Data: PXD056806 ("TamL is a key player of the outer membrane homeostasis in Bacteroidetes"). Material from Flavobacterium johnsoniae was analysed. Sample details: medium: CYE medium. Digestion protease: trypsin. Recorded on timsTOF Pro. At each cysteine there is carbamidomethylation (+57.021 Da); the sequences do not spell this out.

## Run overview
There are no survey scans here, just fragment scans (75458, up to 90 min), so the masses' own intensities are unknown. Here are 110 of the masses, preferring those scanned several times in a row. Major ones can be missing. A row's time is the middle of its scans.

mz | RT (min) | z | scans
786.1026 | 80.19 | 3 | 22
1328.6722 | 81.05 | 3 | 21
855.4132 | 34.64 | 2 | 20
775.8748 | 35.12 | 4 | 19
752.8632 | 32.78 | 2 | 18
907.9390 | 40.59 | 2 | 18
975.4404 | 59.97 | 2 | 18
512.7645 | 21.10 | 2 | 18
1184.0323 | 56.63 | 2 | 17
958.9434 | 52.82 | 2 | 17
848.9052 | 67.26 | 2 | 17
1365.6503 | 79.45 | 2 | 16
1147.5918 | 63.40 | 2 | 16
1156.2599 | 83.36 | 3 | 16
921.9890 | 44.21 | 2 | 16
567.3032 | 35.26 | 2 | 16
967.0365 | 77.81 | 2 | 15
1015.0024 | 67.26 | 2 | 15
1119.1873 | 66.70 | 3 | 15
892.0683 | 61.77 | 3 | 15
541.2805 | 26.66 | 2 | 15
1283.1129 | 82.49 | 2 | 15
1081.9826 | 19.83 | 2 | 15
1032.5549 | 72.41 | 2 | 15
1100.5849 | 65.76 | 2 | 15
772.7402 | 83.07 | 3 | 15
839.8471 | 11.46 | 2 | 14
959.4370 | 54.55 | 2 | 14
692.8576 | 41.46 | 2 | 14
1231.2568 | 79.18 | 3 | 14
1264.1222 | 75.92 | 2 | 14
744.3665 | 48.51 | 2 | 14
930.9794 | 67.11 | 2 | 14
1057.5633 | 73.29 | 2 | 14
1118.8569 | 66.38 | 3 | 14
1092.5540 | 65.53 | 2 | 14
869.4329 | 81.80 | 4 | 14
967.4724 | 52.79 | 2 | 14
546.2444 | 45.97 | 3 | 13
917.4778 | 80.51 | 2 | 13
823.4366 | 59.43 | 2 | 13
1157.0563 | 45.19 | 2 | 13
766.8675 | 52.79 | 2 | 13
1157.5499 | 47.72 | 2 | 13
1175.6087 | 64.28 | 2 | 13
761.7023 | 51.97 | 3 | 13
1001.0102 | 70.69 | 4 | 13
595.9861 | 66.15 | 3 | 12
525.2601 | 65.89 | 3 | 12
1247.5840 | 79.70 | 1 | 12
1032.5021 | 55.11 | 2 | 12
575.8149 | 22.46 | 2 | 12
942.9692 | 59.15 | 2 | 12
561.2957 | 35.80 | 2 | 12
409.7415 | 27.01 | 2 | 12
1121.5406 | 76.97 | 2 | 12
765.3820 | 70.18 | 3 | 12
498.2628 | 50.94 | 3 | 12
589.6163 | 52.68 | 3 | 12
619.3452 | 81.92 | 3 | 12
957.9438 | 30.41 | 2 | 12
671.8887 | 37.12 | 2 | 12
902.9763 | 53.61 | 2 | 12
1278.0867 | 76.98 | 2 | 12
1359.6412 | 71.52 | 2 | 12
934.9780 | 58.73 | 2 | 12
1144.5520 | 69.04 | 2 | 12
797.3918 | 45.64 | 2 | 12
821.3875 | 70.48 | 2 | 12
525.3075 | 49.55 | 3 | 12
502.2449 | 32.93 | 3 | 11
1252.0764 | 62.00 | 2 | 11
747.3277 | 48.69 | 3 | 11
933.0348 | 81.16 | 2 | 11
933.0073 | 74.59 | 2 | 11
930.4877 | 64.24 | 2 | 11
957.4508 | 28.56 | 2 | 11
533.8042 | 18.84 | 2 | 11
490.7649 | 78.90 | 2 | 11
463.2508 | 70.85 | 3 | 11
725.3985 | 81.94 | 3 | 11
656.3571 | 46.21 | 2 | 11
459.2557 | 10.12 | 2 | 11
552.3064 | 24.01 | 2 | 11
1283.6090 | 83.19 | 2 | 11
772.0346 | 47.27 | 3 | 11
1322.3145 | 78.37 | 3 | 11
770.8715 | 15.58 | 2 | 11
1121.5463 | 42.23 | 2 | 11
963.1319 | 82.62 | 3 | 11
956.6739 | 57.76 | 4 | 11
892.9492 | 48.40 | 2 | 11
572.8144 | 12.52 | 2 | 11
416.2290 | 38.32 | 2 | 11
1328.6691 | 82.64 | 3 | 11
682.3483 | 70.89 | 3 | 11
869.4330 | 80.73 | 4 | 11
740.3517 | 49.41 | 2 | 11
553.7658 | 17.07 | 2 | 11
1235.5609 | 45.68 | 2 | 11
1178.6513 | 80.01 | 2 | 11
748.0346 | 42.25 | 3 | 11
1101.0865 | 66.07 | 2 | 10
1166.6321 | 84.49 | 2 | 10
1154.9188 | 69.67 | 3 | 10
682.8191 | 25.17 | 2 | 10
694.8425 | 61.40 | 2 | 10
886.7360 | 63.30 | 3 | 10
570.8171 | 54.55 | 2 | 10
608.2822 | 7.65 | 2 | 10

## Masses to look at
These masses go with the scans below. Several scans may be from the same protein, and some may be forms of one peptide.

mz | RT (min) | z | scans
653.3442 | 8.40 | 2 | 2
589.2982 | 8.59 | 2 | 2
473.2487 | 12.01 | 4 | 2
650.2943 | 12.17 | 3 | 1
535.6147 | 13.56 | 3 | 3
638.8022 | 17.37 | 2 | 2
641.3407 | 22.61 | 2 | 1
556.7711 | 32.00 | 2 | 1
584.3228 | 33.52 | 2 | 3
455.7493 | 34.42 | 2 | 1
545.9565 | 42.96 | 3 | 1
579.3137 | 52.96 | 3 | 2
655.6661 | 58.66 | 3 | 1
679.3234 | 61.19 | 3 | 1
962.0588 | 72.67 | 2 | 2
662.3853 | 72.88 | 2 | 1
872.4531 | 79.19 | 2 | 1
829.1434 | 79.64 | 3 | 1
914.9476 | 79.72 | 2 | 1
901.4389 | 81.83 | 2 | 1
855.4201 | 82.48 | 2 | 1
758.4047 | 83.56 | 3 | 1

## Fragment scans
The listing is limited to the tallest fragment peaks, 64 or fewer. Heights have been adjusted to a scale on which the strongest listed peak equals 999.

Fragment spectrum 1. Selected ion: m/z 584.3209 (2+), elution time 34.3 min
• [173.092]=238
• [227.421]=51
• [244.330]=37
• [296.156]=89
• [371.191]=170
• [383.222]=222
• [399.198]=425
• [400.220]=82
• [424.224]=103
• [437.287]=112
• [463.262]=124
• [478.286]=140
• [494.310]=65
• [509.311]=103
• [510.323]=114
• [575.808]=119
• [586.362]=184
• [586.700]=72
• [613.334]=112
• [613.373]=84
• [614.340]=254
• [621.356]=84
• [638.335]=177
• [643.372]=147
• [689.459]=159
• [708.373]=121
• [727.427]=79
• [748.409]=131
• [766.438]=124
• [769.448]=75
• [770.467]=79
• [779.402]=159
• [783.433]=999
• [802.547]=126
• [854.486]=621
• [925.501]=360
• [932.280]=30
Ions assigned: y3 (399.198), y5 (613.334), y7 (783.433), y8 (854.486), y9 (925.501), y9++ (463.262), b8 (769.448), y7-H2O++ (383.222), b3-H2O (296.156), b5-H2O (424.224), prec-NH3++ (575.808)
Candidates:
* EIAAGLTLHDK	99%
Source protein: a variant or close relative of DUF4861 domain-containing protein (SAMN05444388_11263, A0A1M5TVU9)

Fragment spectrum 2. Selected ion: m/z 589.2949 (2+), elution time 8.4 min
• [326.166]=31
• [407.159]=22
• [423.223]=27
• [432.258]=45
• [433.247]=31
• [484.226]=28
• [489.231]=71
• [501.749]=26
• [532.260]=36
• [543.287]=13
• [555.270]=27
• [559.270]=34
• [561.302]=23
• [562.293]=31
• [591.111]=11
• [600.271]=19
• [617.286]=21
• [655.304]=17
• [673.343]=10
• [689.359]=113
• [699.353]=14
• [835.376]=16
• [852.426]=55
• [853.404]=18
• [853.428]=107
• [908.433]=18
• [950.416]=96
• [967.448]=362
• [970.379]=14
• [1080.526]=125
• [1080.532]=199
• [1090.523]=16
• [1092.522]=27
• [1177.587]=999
Ions assigned: y3 (432.258), y4 (561.302), y5 (689.359), y6 (852.426), y7 (967.448), y7++ (484.226), y8 (1080.532), b3 (326.166), b4 (489.231), b5 (617.286), y4-H2O (543.287), y7-NH3 (950.416), y8-NH3++ (532.260), b5-NH3 (600.271), prec (1177.587), internal DYQ (407.159)
Candidates:
* PIDYQEKER	99%
Source protein: Putative MetA-pathway of phenol degradation (SAMN05444388_105168, A0A1M5NYD2)

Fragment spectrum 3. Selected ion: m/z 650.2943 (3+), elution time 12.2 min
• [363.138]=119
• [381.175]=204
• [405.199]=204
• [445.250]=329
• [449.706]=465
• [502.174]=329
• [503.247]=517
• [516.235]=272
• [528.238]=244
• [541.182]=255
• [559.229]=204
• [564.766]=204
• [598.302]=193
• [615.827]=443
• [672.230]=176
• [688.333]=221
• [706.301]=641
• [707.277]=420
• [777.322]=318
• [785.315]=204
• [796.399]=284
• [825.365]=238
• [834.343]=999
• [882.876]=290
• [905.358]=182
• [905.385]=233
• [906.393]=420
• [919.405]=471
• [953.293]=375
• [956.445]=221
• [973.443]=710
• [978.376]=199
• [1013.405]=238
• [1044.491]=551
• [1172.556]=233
Ions assigned: y3 (405.199), y6 (706.301), y7 (777.322), y8 (834.343), y9 (905.385), y16++ (825.365), y17++ (882.876), b9 (973.443), b10 (1044.491), b12 (1172.556), y4-H2O (516.235)
Candidates:
* IADADKEETAAGAGDEEEK	90%
Source protein: Sodium/hydrogen exchanger (Fjoh_3830, A5FD70)

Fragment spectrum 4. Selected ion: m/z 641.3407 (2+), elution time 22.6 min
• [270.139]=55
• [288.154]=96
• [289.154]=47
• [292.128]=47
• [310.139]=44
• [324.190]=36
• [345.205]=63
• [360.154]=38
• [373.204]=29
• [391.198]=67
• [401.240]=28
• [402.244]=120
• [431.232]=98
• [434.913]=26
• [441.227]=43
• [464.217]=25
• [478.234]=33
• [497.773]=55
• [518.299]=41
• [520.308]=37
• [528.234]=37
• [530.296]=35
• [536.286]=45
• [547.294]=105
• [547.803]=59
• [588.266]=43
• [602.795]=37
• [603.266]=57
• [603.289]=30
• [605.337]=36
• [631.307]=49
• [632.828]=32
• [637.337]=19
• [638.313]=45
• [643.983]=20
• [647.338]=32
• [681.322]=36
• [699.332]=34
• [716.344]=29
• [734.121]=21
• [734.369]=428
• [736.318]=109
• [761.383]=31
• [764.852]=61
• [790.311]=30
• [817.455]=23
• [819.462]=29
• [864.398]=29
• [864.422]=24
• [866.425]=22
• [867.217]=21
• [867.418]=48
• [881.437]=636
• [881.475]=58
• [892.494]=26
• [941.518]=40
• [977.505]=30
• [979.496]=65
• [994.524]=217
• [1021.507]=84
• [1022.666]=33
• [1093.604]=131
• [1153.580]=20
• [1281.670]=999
Ions assigned: y4 (518.299), y5 (647.338), y6 (734.369), y7 (881.437), y7++ (441.227), y8 (994.524), y8++ (497.773), y9 (1093.604), y9++ (547.294), b3 (288.154), b4 (401.240), b8 (892.494), b9 (1021.507), y6-H2O (716.344), y7-NH3 (864.398), y8-NH3 (977.505), b5-H2O (530.296), prec-NH3++ (632.828), prec (1281.670)
Candidates:
* STVLFSEKENK	99%
Source protein: 3-deoxy-D-manno-octulosonic acid transferase (Fjoh_1726, A5FJ66)

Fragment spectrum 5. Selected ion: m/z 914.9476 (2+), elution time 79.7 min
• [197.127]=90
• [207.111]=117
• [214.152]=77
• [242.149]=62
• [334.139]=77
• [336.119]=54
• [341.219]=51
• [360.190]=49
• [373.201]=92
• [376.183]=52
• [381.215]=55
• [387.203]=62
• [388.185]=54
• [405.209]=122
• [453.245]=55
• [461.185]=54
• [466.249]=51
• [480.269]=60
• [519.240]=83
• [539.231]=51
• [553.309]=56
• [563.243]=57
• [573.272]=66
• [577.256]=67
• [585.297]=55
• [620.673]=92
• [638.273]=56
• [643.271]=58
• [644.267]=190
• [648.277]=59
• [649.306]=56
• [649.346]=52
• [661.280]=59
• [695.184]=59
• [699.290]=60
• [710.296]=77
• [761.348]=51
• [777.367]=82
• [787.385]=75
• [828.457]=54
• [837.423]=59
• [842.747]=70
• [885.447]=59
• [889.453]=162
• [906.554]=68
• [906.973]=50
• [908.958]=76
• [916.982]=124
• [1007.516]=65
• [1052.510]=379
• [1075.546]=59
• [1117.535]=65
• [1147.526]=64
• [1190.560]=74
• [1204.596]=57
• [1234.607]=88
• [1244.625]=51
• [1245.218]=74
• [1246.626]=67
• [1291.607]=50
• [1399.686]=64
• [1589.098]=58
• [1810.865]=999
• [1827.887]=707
Ions assigned: y7 (889.453), y8 (1052.510), b2 (242.149), b3 (405.209), b5 (577.256), b7 (777.367), y10-H2O (1234.607), b3-H2O (387.203), b3-NH3 (388.185), b6-NH3 (661.280), a2 (214.152)
Candidates:
* QIYGDTVYGFLFDYK	90%
Source protein: Transcriptional regulator, AraC family (SAMN05444388_108118, A0A1M5REC4)

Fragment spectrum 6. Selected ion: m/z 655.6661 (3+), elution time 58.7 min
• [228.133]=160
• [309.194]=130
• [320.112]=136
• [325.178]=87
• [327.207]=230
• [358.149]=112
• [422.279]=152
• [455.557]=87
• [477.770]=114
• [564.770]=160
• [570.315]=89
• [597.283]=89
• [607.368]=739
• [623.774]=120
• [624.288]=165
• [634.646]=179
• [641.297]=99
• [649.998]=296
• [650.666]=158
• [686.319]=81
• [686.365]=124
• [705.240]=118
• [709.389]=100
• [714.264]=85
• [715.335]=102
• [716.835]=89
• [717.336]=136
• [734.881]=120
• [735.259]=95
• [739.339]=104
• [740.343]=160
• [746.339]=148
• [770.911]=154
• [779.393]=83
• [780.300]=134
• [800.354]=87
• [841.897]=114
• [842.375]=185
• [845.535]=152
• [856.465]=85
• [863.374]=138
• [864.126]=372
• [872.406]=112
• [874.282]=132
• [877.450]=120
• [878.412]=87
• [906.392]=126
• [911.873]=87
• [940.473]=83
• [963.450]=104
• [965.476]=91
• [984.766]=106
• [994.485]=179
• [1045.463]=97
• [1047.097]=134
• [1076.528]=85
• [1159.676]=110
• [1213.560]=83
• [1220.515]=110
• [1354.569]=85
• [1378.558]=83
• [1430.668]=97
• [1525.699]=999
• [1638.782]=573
Ions assigned: y5 (607.368), y12++ (686.319), y14 (1525.699), y15 (1638.782), b2 (228.133), b3 (327.207), b7 (709.389), b8 (856.465), b3-H2O (309.194), b4-H2O (422.279), b12-NH3 (1213.560), prec-NH3+++ (649.998)
Candidates:
* QVVLPGDFSDDGQPVHVR	90%
Source protein: Metallophosphoesterase (Fjoh_3121, A5FF83)

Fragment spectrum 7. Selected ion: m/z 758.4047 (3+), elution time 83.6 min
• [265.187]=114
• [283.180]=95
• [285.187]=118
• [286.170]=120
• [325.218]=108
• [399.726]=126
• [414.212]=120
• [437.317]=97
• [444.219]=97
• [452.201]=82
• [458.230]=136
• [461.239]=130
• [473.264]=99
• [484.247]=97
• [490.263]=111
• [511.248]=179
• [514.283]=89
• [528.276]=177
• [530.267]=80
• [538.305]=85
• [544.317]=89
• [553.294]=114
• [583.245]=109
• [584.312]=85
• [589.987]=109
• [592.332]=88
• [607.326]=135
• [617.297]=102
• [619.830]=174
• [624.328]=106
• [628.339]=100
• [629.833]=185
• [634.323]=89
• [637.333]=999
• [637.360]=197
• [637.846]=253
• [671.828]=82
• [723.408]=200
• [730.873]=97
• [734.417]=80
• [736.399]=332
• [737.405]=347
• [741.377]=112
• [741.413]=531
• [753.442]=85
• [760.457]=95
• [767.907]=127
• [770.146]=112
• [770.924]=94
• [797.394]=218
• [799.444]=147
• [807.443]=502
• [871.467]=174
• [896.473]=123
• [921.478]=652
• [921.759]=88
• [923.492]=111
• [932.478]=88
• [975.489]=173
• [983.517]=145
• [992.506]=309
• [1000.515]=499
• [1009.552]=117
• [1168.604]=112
Ions assigned: y5 (490.263), y6 (637.333), y7 (736.399), y8 (807.443), y9 (921.478), y9++ (461.239), y10 (992.506), y11++ (553.294), y13++ (637.360), b5 (458.230), b8 (741.413), b11 (1000.515), b13 (1168.604), y10-NH3 (975.489), y13-H2O++ (628.339), b6-H2O (511.248), b7-H2O (624.328), b8-H2O (723.408)
Candidates:
* GLGETALVGMAPAIANAVFNATGK	90%
Source protein: Xanthine dehydrogenase, molybdenum binding subunit apoprotein (Fjoh_4200, A5FC64)

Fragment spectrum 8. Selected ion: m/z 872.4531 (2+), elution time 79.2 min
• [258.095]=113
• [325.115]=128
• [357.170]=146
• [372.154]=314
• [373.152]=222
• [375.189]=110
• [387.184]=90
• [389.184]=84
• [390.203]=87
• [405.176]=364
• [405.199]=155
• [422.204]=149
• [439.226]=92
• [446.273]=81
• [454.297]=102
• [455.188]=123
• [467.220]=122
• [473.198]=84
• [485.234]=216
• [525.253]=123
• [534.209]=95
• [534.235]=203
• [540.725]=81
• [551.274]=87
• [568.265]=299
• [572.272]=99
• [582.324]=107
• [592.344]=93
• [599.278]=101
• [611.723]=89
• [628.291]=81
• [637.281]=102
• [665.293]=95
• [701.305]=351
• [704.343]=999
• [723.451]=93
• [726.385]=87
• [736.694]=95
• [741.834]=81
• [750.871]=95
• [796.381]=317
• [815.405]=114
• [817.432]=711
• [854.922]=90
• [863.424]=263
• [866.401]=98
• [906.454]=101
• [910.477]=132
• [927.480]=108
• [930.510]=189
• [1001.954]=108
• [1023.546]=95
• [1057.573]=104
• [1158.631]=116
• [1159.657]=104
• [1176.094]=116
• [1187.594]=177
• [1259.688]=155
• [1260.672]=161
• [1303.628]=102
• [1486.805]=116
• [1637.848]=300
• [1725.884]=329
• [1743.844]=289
Ions assigned: y3 (405.199), y4 (534.235), y6 (704.343), y7 (817.432), y8 (930.510), y10 (1158.631), y11 (1259.688), y13 (1486.805), b3 (372.154), b4 (485.234), b6 (701.305), b8 (927.480), y3-H2O (387.184), b4-H2O (467.220), b5-H2O (568.265), b7-H2O (796.381), b9-NH3 (1023.546)
Candidates:
* EQNITDLIIGLEEEK	99%
Source protein: Sodium/hydrogen exchanger (Fjoh_3830, A5FD70)

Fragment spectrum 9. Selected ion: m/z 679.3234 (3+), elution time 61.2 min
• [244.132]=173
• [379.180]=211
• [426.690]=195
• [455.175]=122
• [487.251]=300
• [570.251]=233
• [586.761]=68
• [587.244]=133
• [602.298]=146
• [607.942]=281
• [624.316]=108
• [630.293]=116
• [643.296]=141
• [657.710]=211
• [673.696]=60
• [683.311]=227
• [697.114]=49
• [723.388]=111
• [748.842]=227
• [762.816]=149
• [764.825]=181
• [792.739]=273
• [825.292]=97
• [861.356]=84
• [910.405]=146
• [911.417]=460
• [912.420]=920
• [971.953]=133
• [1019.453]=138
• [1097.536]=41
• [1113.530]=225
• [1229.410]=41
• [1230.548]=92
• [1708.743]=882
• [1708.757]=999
Ions assigned: y4 (487.251), y4++ (244.132), y5 (624.316), y9 (1113.530), y11++ (683.311), y12++ (748.842), y14 (1708.743), y14+++ (570.251), y15++ (911.417), b9-H2O (1019.453)
Candidates:
* TILPDMHDNDFLHPNEK	90%
Source protein: Acetylxylan esterase I (axeA, A0A5P6A8B9)

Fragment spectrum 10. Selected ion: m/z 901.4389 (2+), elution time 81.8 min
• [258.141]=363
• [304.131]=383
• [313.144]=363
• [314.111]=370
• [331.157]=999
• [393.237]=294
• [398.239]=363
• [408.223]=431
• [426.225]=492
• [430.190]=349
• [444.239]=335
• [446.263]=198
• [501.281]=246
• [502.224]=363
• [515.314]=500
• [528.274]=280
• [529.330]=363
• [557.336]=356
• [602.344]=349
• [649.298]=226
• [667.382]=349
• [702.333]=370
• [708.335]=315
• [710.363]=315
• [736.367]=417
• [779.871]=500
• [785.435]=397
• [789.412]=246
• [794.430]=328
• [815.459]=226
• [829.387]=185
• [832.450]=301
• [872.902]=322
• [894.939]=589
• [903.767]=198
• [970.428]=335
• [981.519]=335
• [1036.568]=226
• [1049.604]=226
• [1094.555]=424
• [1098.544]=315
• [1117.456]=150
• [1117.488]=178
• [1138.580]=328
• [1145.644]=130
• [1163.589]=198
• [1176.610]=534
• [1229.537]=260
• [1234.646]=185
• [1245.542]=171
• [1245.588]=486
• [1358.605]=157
Ions assigned: y6 (708.335), y8 (970.428), y9 (1117.488), y10 (1245.542), y11 (1358.605), y12++ (736.367), y13++ (779.871), b4 (331.157), b5 (444.239), b6 (557.336), b8 (832.450), b10 (1094.555), b7-H2O (667.382), b11-H2O (1163.589), a6 (529.330)
Candidates:
* SVGSLIQFFDSDDLMK	90%
Source protein: Candidate beta-glycosyltransferase Glycosyltransferase family 2 (Fjoh_0314, A5FN65)

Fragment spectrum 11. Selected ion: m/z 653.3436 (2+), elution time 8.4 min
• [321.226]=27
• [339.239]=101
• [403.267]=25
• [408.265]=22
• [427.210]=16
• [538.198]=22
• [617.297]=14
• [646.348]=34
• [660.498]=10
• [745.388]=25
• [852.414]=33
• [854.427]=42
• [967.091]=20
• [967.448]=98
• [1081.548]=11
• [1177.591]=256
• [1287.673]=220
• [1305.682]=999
Relative to scan 2, the neutral mass is about 128.10 Da heavier. The peaks in common include scan 2's y6 and y7. Moved by the same mass: that scan's b5 to 745.388 (b6 here).
Ions assigned: y6 (852.414), y7 (967.448), y9 (1177.591), b3 (339.239), b6 (745.388), b3-H2O (321.226), prec (1305.682), internal PIDYQ (617.297)
Candidates:
* KPIDYQEKER	90%
Source protein: Putative MetA-pathway of phenol degradation (SAMN05444388_105168, A0A1M5NYD2)

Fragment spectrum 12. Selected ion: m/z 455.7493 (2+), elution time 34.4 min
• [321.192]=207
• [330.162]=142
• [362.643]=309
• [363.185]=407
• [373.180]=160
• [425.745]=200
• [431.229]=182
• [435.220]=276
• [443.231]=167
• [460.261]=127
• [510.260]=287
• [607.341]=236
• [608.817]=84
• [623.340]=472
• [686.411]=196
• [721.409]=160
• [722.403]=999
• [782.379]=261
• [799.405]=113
Against scan 4, this peptide measures about 371.18 Da lighter. Shifted by that mass: that scan's y6 to 363.185 (y3 here), y7 to 510.260 (y4 here), y8 to 623.340 (y5 here).
Ions assigned: y3 (363.185), y4 (510.260), y5 (623.340), y6 (722.403)
Candidates:
* STVLFSEK	98%
Source protein: 3-deoxy-D-manno-octulosonic acid transferase (Fjoh_1726, A5FJ66)

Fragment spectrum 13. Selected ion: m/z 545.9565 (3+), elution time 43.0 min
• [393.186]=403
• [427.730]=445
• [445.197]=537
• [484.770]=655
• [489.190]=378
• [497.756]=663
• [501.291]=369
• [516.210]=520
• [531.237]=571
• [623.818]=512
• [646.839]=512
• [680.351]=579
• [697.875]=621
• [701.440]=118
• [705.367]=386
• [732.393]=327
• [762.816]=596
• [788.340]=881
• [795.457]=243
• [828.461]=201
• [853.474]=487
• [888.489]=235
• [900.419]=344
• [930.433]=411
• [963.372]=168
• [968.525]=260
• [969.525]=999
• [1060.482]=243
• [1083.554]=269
Ions assigned: y7 (968.525), y7++ (484.770), y8 (1083.554), y9++ (623.818), y10++ (680.351), y6-NH3++ (427.730)
Candidates:
* YLIYDPYKNYKR	90%
Source protein: Putative MetA-pathway of phenol degradation (SAMN05444388_105168, A0A1M5NYD2)

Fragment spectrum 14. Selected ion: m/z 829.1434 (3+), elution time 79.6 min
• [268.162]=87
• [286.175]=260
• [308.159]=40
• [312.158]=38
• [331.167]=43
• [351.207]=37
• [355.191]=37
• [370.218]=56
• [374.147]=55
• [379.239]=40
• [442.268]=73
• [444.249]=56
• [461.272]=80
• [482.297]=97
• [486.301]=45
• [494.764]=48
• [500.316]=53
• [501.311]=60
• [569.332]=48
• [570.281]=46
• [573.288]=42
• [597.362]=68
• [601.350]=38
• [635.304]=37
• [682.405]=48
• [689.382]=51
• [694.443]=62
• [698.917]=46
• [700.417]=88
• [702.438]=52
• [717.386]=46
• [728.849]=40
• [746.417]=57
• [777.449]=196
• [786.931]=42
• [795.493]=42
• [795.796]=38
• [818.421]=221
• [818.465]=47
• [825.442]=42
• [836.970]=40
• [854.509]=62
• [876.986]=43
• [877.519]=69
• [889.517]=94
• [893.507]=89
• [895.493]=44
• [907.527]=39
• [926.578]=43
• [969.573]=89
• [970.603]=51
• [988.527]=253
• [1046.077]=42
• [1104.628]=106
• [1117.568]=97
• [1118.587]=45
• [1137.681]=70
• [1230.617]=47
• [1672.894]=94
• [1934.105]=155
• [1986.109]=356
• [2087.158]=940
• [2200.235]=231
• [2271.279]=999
Ions assigned: y4 (461.272), y6 (689.382), y7 (818.421), y9 (988.527), y9++ (494.764), y10 (1117.568), y15 (1672.894), y15++ (836.970), y16++ (893.507), y18 (1986.109), y19 (2087.158), y20 (2200.235), y21 (2271.279), b3 (286.175), b5 (500.316), b7 (700.417), y4-NH3 (444.249), y5-NH3 (573.288), b3-H2O (268.162), b5-H2O (482.297), b6-H2O (569.332), b7-H2O (682.405), b8-H2O (795.493)
Candidates:
* TLALTSLLTVNKLEGLEVENLSK	99%
Source protein: Xanthine dehydrogenase, molybdenum binding subunit apoprotein (Fjoh_4200, A5FC64)

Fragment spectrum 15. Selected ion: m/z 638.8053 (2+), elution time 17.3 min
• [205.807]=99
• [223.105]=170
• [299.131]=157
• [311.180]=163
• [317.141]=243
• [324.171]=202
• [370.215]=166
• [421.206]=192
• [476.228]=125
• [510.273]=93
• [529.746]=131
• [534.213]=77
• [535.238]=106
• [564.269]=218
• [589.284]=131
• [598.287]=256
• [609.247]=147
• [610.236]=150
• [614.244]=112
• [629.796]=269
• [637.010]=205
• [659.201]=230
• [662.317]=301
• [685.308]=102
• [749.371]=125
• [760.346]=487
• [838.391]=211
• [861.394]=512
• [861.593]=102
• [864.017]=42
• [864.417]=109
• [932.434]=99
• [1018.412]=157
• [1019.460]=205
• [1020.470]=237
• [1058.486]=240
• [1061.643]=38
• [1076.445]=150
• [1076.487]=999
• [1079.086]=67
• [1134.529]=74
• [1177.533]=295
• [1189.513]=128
Ions assigned: y6 (760.346), y7 (861.394), y8 (932.434), y9 (1019.460), y10 (1076.487), y11 (1177.533), b9 (838.391), y3-H2O (421.206), y10-H2O (1058.486), y10-H2O++ (529.746), b7-H2O (662.317), prec-H2O++ (629.796), y9 isotope (1020.470)
Candidates:
* VTGSATYSAEYK	99%
Source protein: Xanthine dehydrogenase, molybdenum binding subunit apoprotein (Fjoh_4200, A5FC64)

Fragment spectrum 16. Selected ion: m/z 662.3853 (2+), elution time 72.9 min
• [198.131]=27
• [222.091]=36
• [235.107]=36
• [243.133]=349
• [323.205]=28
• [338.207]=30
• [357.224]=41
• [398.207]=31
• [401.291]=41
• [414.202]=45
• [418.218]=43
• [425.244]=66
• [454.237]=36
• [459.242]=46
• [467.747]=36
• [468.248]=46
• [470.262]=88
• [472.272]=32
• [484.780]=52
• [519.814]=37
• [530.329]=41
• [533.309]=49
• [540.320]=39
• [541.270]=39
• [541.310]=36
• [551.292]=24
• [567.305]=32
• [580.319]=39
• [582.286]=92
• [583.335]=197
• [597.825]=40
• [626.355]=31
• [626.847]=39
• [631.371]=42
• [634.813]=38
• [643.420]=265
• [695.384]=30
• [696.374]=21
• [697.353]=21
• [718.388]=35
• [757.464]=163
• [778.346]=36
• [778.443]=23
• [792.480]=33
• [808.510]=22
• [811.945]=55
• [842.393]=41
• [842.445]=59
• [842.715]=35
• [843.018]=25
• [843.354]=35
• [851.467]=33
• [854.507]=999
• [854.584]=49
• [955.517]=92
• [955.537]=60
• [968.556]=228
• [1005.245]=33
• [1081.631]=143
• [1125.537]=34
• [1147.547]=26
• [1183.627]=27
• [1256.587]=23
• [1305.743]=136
Ions assigned: y7 (854.507), y10 (1081.631), b2 (243.133), b5 (470.262), b11-H2O++ (580.319)
Candidates:
* EIVAGLTLHDKK	80%
Source protein: DUF4861 domain-containing protein (SAMN05444388_11263, A0A1M5TVU9), if the peptide is right

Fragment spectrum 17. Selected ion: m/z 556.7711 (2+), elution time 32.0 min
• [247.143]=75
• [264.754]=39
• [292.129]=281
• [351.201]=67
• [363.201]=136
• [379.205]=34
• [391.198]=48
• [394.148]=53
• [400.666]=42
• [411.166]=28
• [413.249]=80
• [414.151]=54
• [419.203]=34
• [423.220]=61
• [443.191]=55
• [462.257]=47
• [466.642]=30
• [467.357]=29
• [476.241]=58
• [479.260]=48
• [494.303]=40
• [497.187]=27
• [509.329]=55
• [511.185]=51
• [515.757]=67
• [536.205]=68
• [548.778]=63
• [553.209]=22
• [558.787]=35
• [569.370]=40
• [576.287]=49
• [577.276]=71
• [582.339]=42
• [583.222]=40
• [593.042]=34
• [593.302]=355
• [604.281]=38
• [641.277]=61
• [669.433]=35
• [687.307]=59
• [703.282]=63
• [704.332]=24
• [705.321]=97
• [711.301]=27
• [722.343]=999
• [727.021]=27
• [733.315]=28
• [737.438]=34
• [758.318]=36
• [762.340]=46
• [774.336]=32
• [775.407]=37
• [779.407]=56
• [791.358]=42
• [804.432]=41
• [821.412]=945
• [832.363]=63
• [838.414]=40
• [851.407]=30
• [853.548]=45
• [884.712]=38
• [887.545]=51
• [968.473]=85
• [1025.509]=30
Ions assigned: y3 (351.201), y4 (479.260), y5 (593.302), y6 (722.343), y7 (821.412), y8 (968.473), y9 (1025.509), b3 (292.129), b4 (391.198), b7 (762.340), y6-H2O (704.332), y6-NH3 (705.321), a4 (363.201), internal FV (247.143)
Candidates:
* SGFVENQGFK	99%
Source protein: Putative MetA-pathway of phenol degradation (SAMN05444388_105168, A0A1M5NYD2)

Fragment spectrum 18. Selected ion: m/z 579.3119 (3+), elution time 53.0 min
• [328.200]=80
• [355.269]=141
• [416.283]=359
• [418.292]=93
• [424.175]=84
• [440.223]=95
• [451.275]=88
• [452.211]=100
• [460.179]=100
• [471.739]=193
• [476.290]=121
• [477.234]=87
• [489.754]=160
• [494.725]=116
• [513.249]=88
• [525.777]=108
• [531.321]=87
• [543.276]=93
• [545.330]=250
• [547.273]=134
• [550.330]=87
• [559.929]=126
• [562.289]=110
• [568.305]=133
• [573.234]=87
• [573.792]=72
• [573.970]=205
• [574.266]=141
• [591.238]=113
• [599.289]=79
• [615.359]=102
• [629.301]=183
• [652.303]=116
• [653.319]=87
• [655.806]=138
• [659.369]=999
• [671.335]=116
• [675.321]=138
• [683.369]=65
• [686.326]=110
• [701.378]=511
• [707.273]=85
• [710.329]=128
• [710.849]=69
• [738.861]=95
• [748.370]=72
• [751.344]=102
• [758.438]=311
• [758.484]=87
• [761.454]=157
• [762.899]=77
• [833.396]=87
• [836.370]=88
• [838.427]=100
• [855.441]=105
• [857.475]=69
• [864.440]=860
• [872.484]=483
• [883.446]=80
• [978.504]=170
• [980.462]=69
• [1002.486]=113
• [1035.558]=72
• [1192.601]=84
Ions assigned: y4 (416.283), y5 (545.330), y6 (659.369), y7 (758.438), y8 (872.484), y9 (1035.558), b3 (355.269), b7 (701.378), b8 (864.440), b9 (978.504), b9++ (489.754), b14++ (738.861), y8-NH3 (855.441), b7-H2O (683.369), b12-NH3++ (652.303)
Candidates:
* KLLDSGSYNVNEVGLK	99%
Source protein: Transcriptional regulator, AraC family (SAMN05444388_108118, A0A1M5REC4)

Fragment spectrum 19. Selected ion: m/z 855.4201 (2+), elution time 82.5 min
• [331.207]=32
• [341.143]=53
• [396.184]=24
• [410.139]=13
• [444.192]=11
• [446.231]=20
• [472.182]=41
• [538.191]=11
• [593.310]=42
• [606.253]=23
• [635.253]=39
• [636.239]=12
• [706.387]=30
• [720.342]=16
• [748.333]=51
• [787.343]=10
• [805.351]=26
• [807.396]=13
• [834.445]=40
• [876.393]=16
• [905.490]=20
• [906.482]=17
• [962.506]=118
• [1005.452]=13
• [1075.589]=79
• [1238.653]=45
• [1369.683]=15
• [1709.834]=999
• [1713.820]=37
Ions assigned: none made
Candidates: no reliable match

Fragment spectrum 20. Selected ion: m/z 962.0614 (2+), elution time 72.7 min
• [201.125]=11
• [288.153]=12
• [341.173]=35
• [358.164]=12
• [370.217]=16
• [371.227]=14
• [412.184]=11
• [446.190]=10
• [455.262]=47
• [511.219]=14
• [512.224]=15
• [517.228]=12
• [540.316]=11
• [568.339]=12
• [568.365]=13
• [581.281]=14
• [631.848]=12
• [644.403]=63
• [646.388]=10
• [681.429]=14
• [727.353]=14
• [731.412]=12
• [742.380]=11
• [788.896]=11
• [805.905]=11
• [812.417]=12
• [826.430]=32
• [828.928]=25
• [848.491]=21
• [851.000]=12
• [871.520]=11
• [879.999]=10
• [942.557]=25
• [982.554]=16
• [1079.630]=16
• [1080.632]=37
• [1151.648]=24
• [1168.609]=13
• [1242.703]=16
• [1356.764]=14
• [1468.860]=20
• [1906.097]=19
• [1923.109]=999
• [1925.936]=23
Ions assigned: y6 (644.403), y8 (871.520), y9 (942.557), y10 (1079.630), y10++ (540.316), y11 (1242.703), y13 (1468.860), y15++ (848.491), b4 (455.262), b5 (568.339), b6 (681.429), b10 (1151.648), b11-NH3++ (631.848), b16-H2O++ (879.999), prec (1923.109)
Candidates:
* NINLIIYHAVQPVSTIK	99%
Source protein: Sodium/hydrogen exchanger (Fjoh_3830, A5FD70)

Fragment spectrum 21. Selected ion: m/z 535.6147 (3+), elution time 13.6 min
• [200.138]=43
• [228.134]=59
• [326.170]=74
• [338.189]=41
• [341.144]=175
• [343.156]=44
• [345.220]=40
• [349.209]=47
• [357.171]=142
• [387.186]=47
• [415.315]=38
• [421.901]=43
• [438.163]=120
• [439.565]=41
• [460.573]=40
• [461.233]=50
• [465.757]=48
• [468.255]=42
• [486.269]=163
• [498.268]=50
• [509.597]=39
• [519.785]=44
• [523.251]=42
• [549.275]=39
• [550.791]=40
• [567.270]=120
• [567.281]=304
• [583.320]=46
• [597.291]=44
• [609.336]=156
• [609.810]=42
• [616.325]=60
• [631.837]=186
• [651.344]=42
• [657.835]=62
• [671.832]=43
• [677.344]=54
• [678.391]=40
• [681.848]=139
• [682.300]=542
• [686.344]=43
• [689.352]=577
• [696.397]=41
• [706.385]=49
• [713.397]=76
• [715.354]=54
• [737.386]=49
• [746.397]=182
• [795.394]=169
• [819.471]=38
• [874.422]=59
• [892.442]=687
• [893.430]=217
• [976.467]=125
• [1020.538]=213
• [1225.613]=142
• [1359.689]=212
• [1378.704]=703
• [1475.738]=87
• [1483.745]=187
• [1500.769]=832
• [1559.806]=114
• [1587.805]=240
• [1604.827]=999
Ions assigned: y4 (567.281), y5 (682.300), y6 (795.394), y7 (892.442), y8 (1020.538), y10++ (631.837), y11++ (689.352), b2 (228.134), b3 (343.156), b6 (713.397), b9++ (519.785), y3-NH3 (387.186), y4-H2O (549.275), y7-H2O (874.422), y11-H2O (1359.689), y12-NH3++ (737.386), a2 (200.138), prec (1604.827), internal PID (326.170), internal DNKK (486.269)
Candidates:
* NIDNKKPIDYQEK	99%
Source protein: Putative MetA-pathway of phenol degradation (SAMN05444388_105168, A0A1M5NYD2)

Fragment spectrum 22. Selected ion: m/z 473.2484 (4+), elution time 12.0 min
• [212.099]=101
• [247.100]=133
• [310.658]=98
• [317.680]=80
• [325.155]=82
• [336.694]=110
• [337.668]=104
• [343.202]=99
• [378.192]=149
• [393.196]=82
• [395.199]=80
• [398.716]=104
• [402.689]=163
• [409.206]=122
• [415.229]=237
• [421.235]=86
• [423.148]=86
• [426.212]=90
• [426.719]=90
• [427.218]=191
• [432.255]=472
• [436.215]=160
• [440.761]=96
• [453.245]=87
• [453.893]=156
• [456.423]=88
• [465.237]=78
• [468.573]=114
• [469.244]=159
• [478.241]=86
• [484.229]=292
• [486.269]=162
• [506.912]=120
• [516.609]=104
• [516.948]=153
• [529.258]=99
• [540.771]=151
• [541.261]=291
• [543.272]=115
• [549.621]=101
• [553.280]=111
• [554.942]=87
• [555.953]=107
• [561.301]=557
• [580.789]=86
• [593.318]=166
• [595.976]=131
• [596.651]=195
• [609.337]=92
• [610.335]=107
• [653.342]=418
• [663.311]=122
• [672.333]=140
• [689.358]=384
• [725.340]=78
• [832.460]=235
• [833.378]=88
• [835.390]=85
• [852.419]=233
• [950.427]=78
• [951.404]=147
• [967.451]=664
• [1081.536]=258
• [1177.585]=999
Compared with scan 21, the neutral mass is about 285.14 Da heavier. Shifted by that mass: that scan's y4 to 852.419 (y6 here), y5 to 967.451 (y7 here), y7 to 1177.585 (y9 here).
Ions assigned: y3 (432.255), y4 (561.301), y5 (689.358), y6 (852.419), y6++ (426.719), y7 (967.451), y7++ (484.229), y8++ (540.771), y9 (1177.585), y9+++ (393.196), y10++ (653.342), y12+++ (516.609), y13+++ (554.942), y3-NH3 (415.229), y5-NH3 (672.333), y6-NH3 (835.390), y7-NH3 (950.427), y9-NH3++ (580.789), b3-H2O (325.155), internal DNKK (486.269), y12+++ isotope (516.948)
Candidates:
* NIDNKKPIDYQEKER	99%
Source protein: Putative MetA-pathway of phenol degradation (SAMN05444388_105168, A0A1M5NYD2)

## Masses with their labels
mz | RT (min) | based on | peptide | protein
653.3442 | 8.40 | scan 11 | KPIDYQEKER | Putative MetA-pathway of phenol degradation (A0A1M5NYD2)
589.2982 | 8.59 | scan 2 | PIDYQEKER | Putative MetA-pathway of phenol degradation (A0A1M5NYD2)
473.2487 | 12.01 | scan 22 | NIDNKKPIDYQEKER | Putative MetA-pathway of phenol degradation (A0A1M5NYD2)
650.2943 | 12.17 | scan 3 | IADADKEETAAGAGDEEEK | Sodium/hydrogen exchanger (A5FD70)
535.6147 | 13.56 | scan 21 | NIDNKKPIDYQEK | Putative MetA-pathway of phenol degradation (A0A1M5NYD2)
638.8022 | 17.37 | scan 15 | VTGSATYSAEYK | Xanthine dehydrogenase, molybdenum binding subunit apoprotein (A5FC64)
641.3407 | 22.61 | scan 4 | STVLFSEKENK | 3-deoxy-D-manno-octulosonic acid transferase (A5FJ66)
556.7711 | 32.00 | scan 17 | SGFVENQGFK | Putative MetA-pathway of phenol degradation (A0A1M5NYD2)
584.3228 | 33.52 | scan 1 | EIAAGLTLHDK | a variant or close relative of DUF4861 domain-containing protein (A0A1M5TVU9)
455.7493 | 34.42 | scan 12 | STVLFSEK | 3-deoxy-D-manno-octulosonic acid transferase (A5FJ66)
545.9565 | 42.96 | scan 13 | YLIYDPYKNYKR | Putative MetA-pathway of phenol degradation (A0A1M5NYD2)
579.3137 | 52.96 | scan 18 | KLLDSGSYNVNEVGLK | Transcriptional regulator, AraC family (A0A1M5REC4)
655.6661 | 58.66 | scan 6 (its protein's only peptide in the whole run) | QVVLPGDFSDDGQPVHVR | Metallophosphoesterase (A5FF83) (rests on one peptide)
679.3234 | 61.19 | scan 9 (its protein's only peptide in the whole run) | TILPDMHDNDFLHPNEK | axeA (rests on one peptide)
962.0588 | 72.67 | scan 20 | NINLIIYHAVQPVSTIK | Sodium/hydrogen exchanger (A5FD70)
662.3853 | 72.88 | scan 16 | EIVAGLTLHDKK (uncertain) | DUF4861 domain-containing protein (A0A1M5TVU9), if the peptide is right
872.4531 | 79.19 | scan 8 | EQNITDLIIGLEEEK | Sodium/hydrogen exchanger (A5FD70)
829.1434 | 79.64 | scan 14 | TLALTSLLTVNKLEGLEVENLSK | Xanthine dehydrogenase, molybdenum binding subunit apoprotein (A5FC64)
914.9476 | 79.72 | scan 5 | QIYGDTVYGFLFDYK | Transcriptional regulator, AraC family (A0A1M5REC4)
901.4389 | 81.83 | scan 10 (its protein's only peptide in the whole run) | SVGSLIQFFDSDDLMK | Candidate beta-glycosyltransferase Glycosyltransferase family 2 (A5FN65) (rests on one peptide)
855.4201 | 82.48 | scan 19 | unknown | -
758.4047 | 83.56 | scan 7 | GLGETALVGMAPAIANAVFNATGK | Xanthine dehydrogenase, molybdenum binding subunit apoprotein (A5FC64)

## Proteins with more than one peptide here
- Scans 2, 11, 13, 17, 21 and 22: 6 peptides of Putative MetA-pathway of phenol degradation (SAMN05444388_105168, A0A1M5NYD2). These scans cover residues 129-140, 235-244 and 312-326 of its 333 residues.
- Scans 3, 8 and 20: 3 peptides of Sodium/hydrogen exchanger (Fjoh_3830, A5FD70). These scans cover residues 403-421, 507-521 and 540-556 of its 706 residues.
- Scans 4 and 12: 2 peptides of 3-deoxy-D-manno-octulosonic acid transferase (Fjoh_1726, A5FJ66). These scans cover residues 279-289 of its 409 residues.
- Scans 5 and 18: 2 peptides of Transcriptional regulator, AraC family (SAMN05444388_108118, A0A1M5REC4). These scans cover residues 224-238 and 244-259 of its 291 residues.
- Scans 7, 14 and 15: 3 peptides of Xanthine dehydrogenase, molybdenum binding subunit apoprotein (Fjoh_4200, A5FC64). These scans cover residues 16-27, 555-577 and 693-716 of its 733 residues.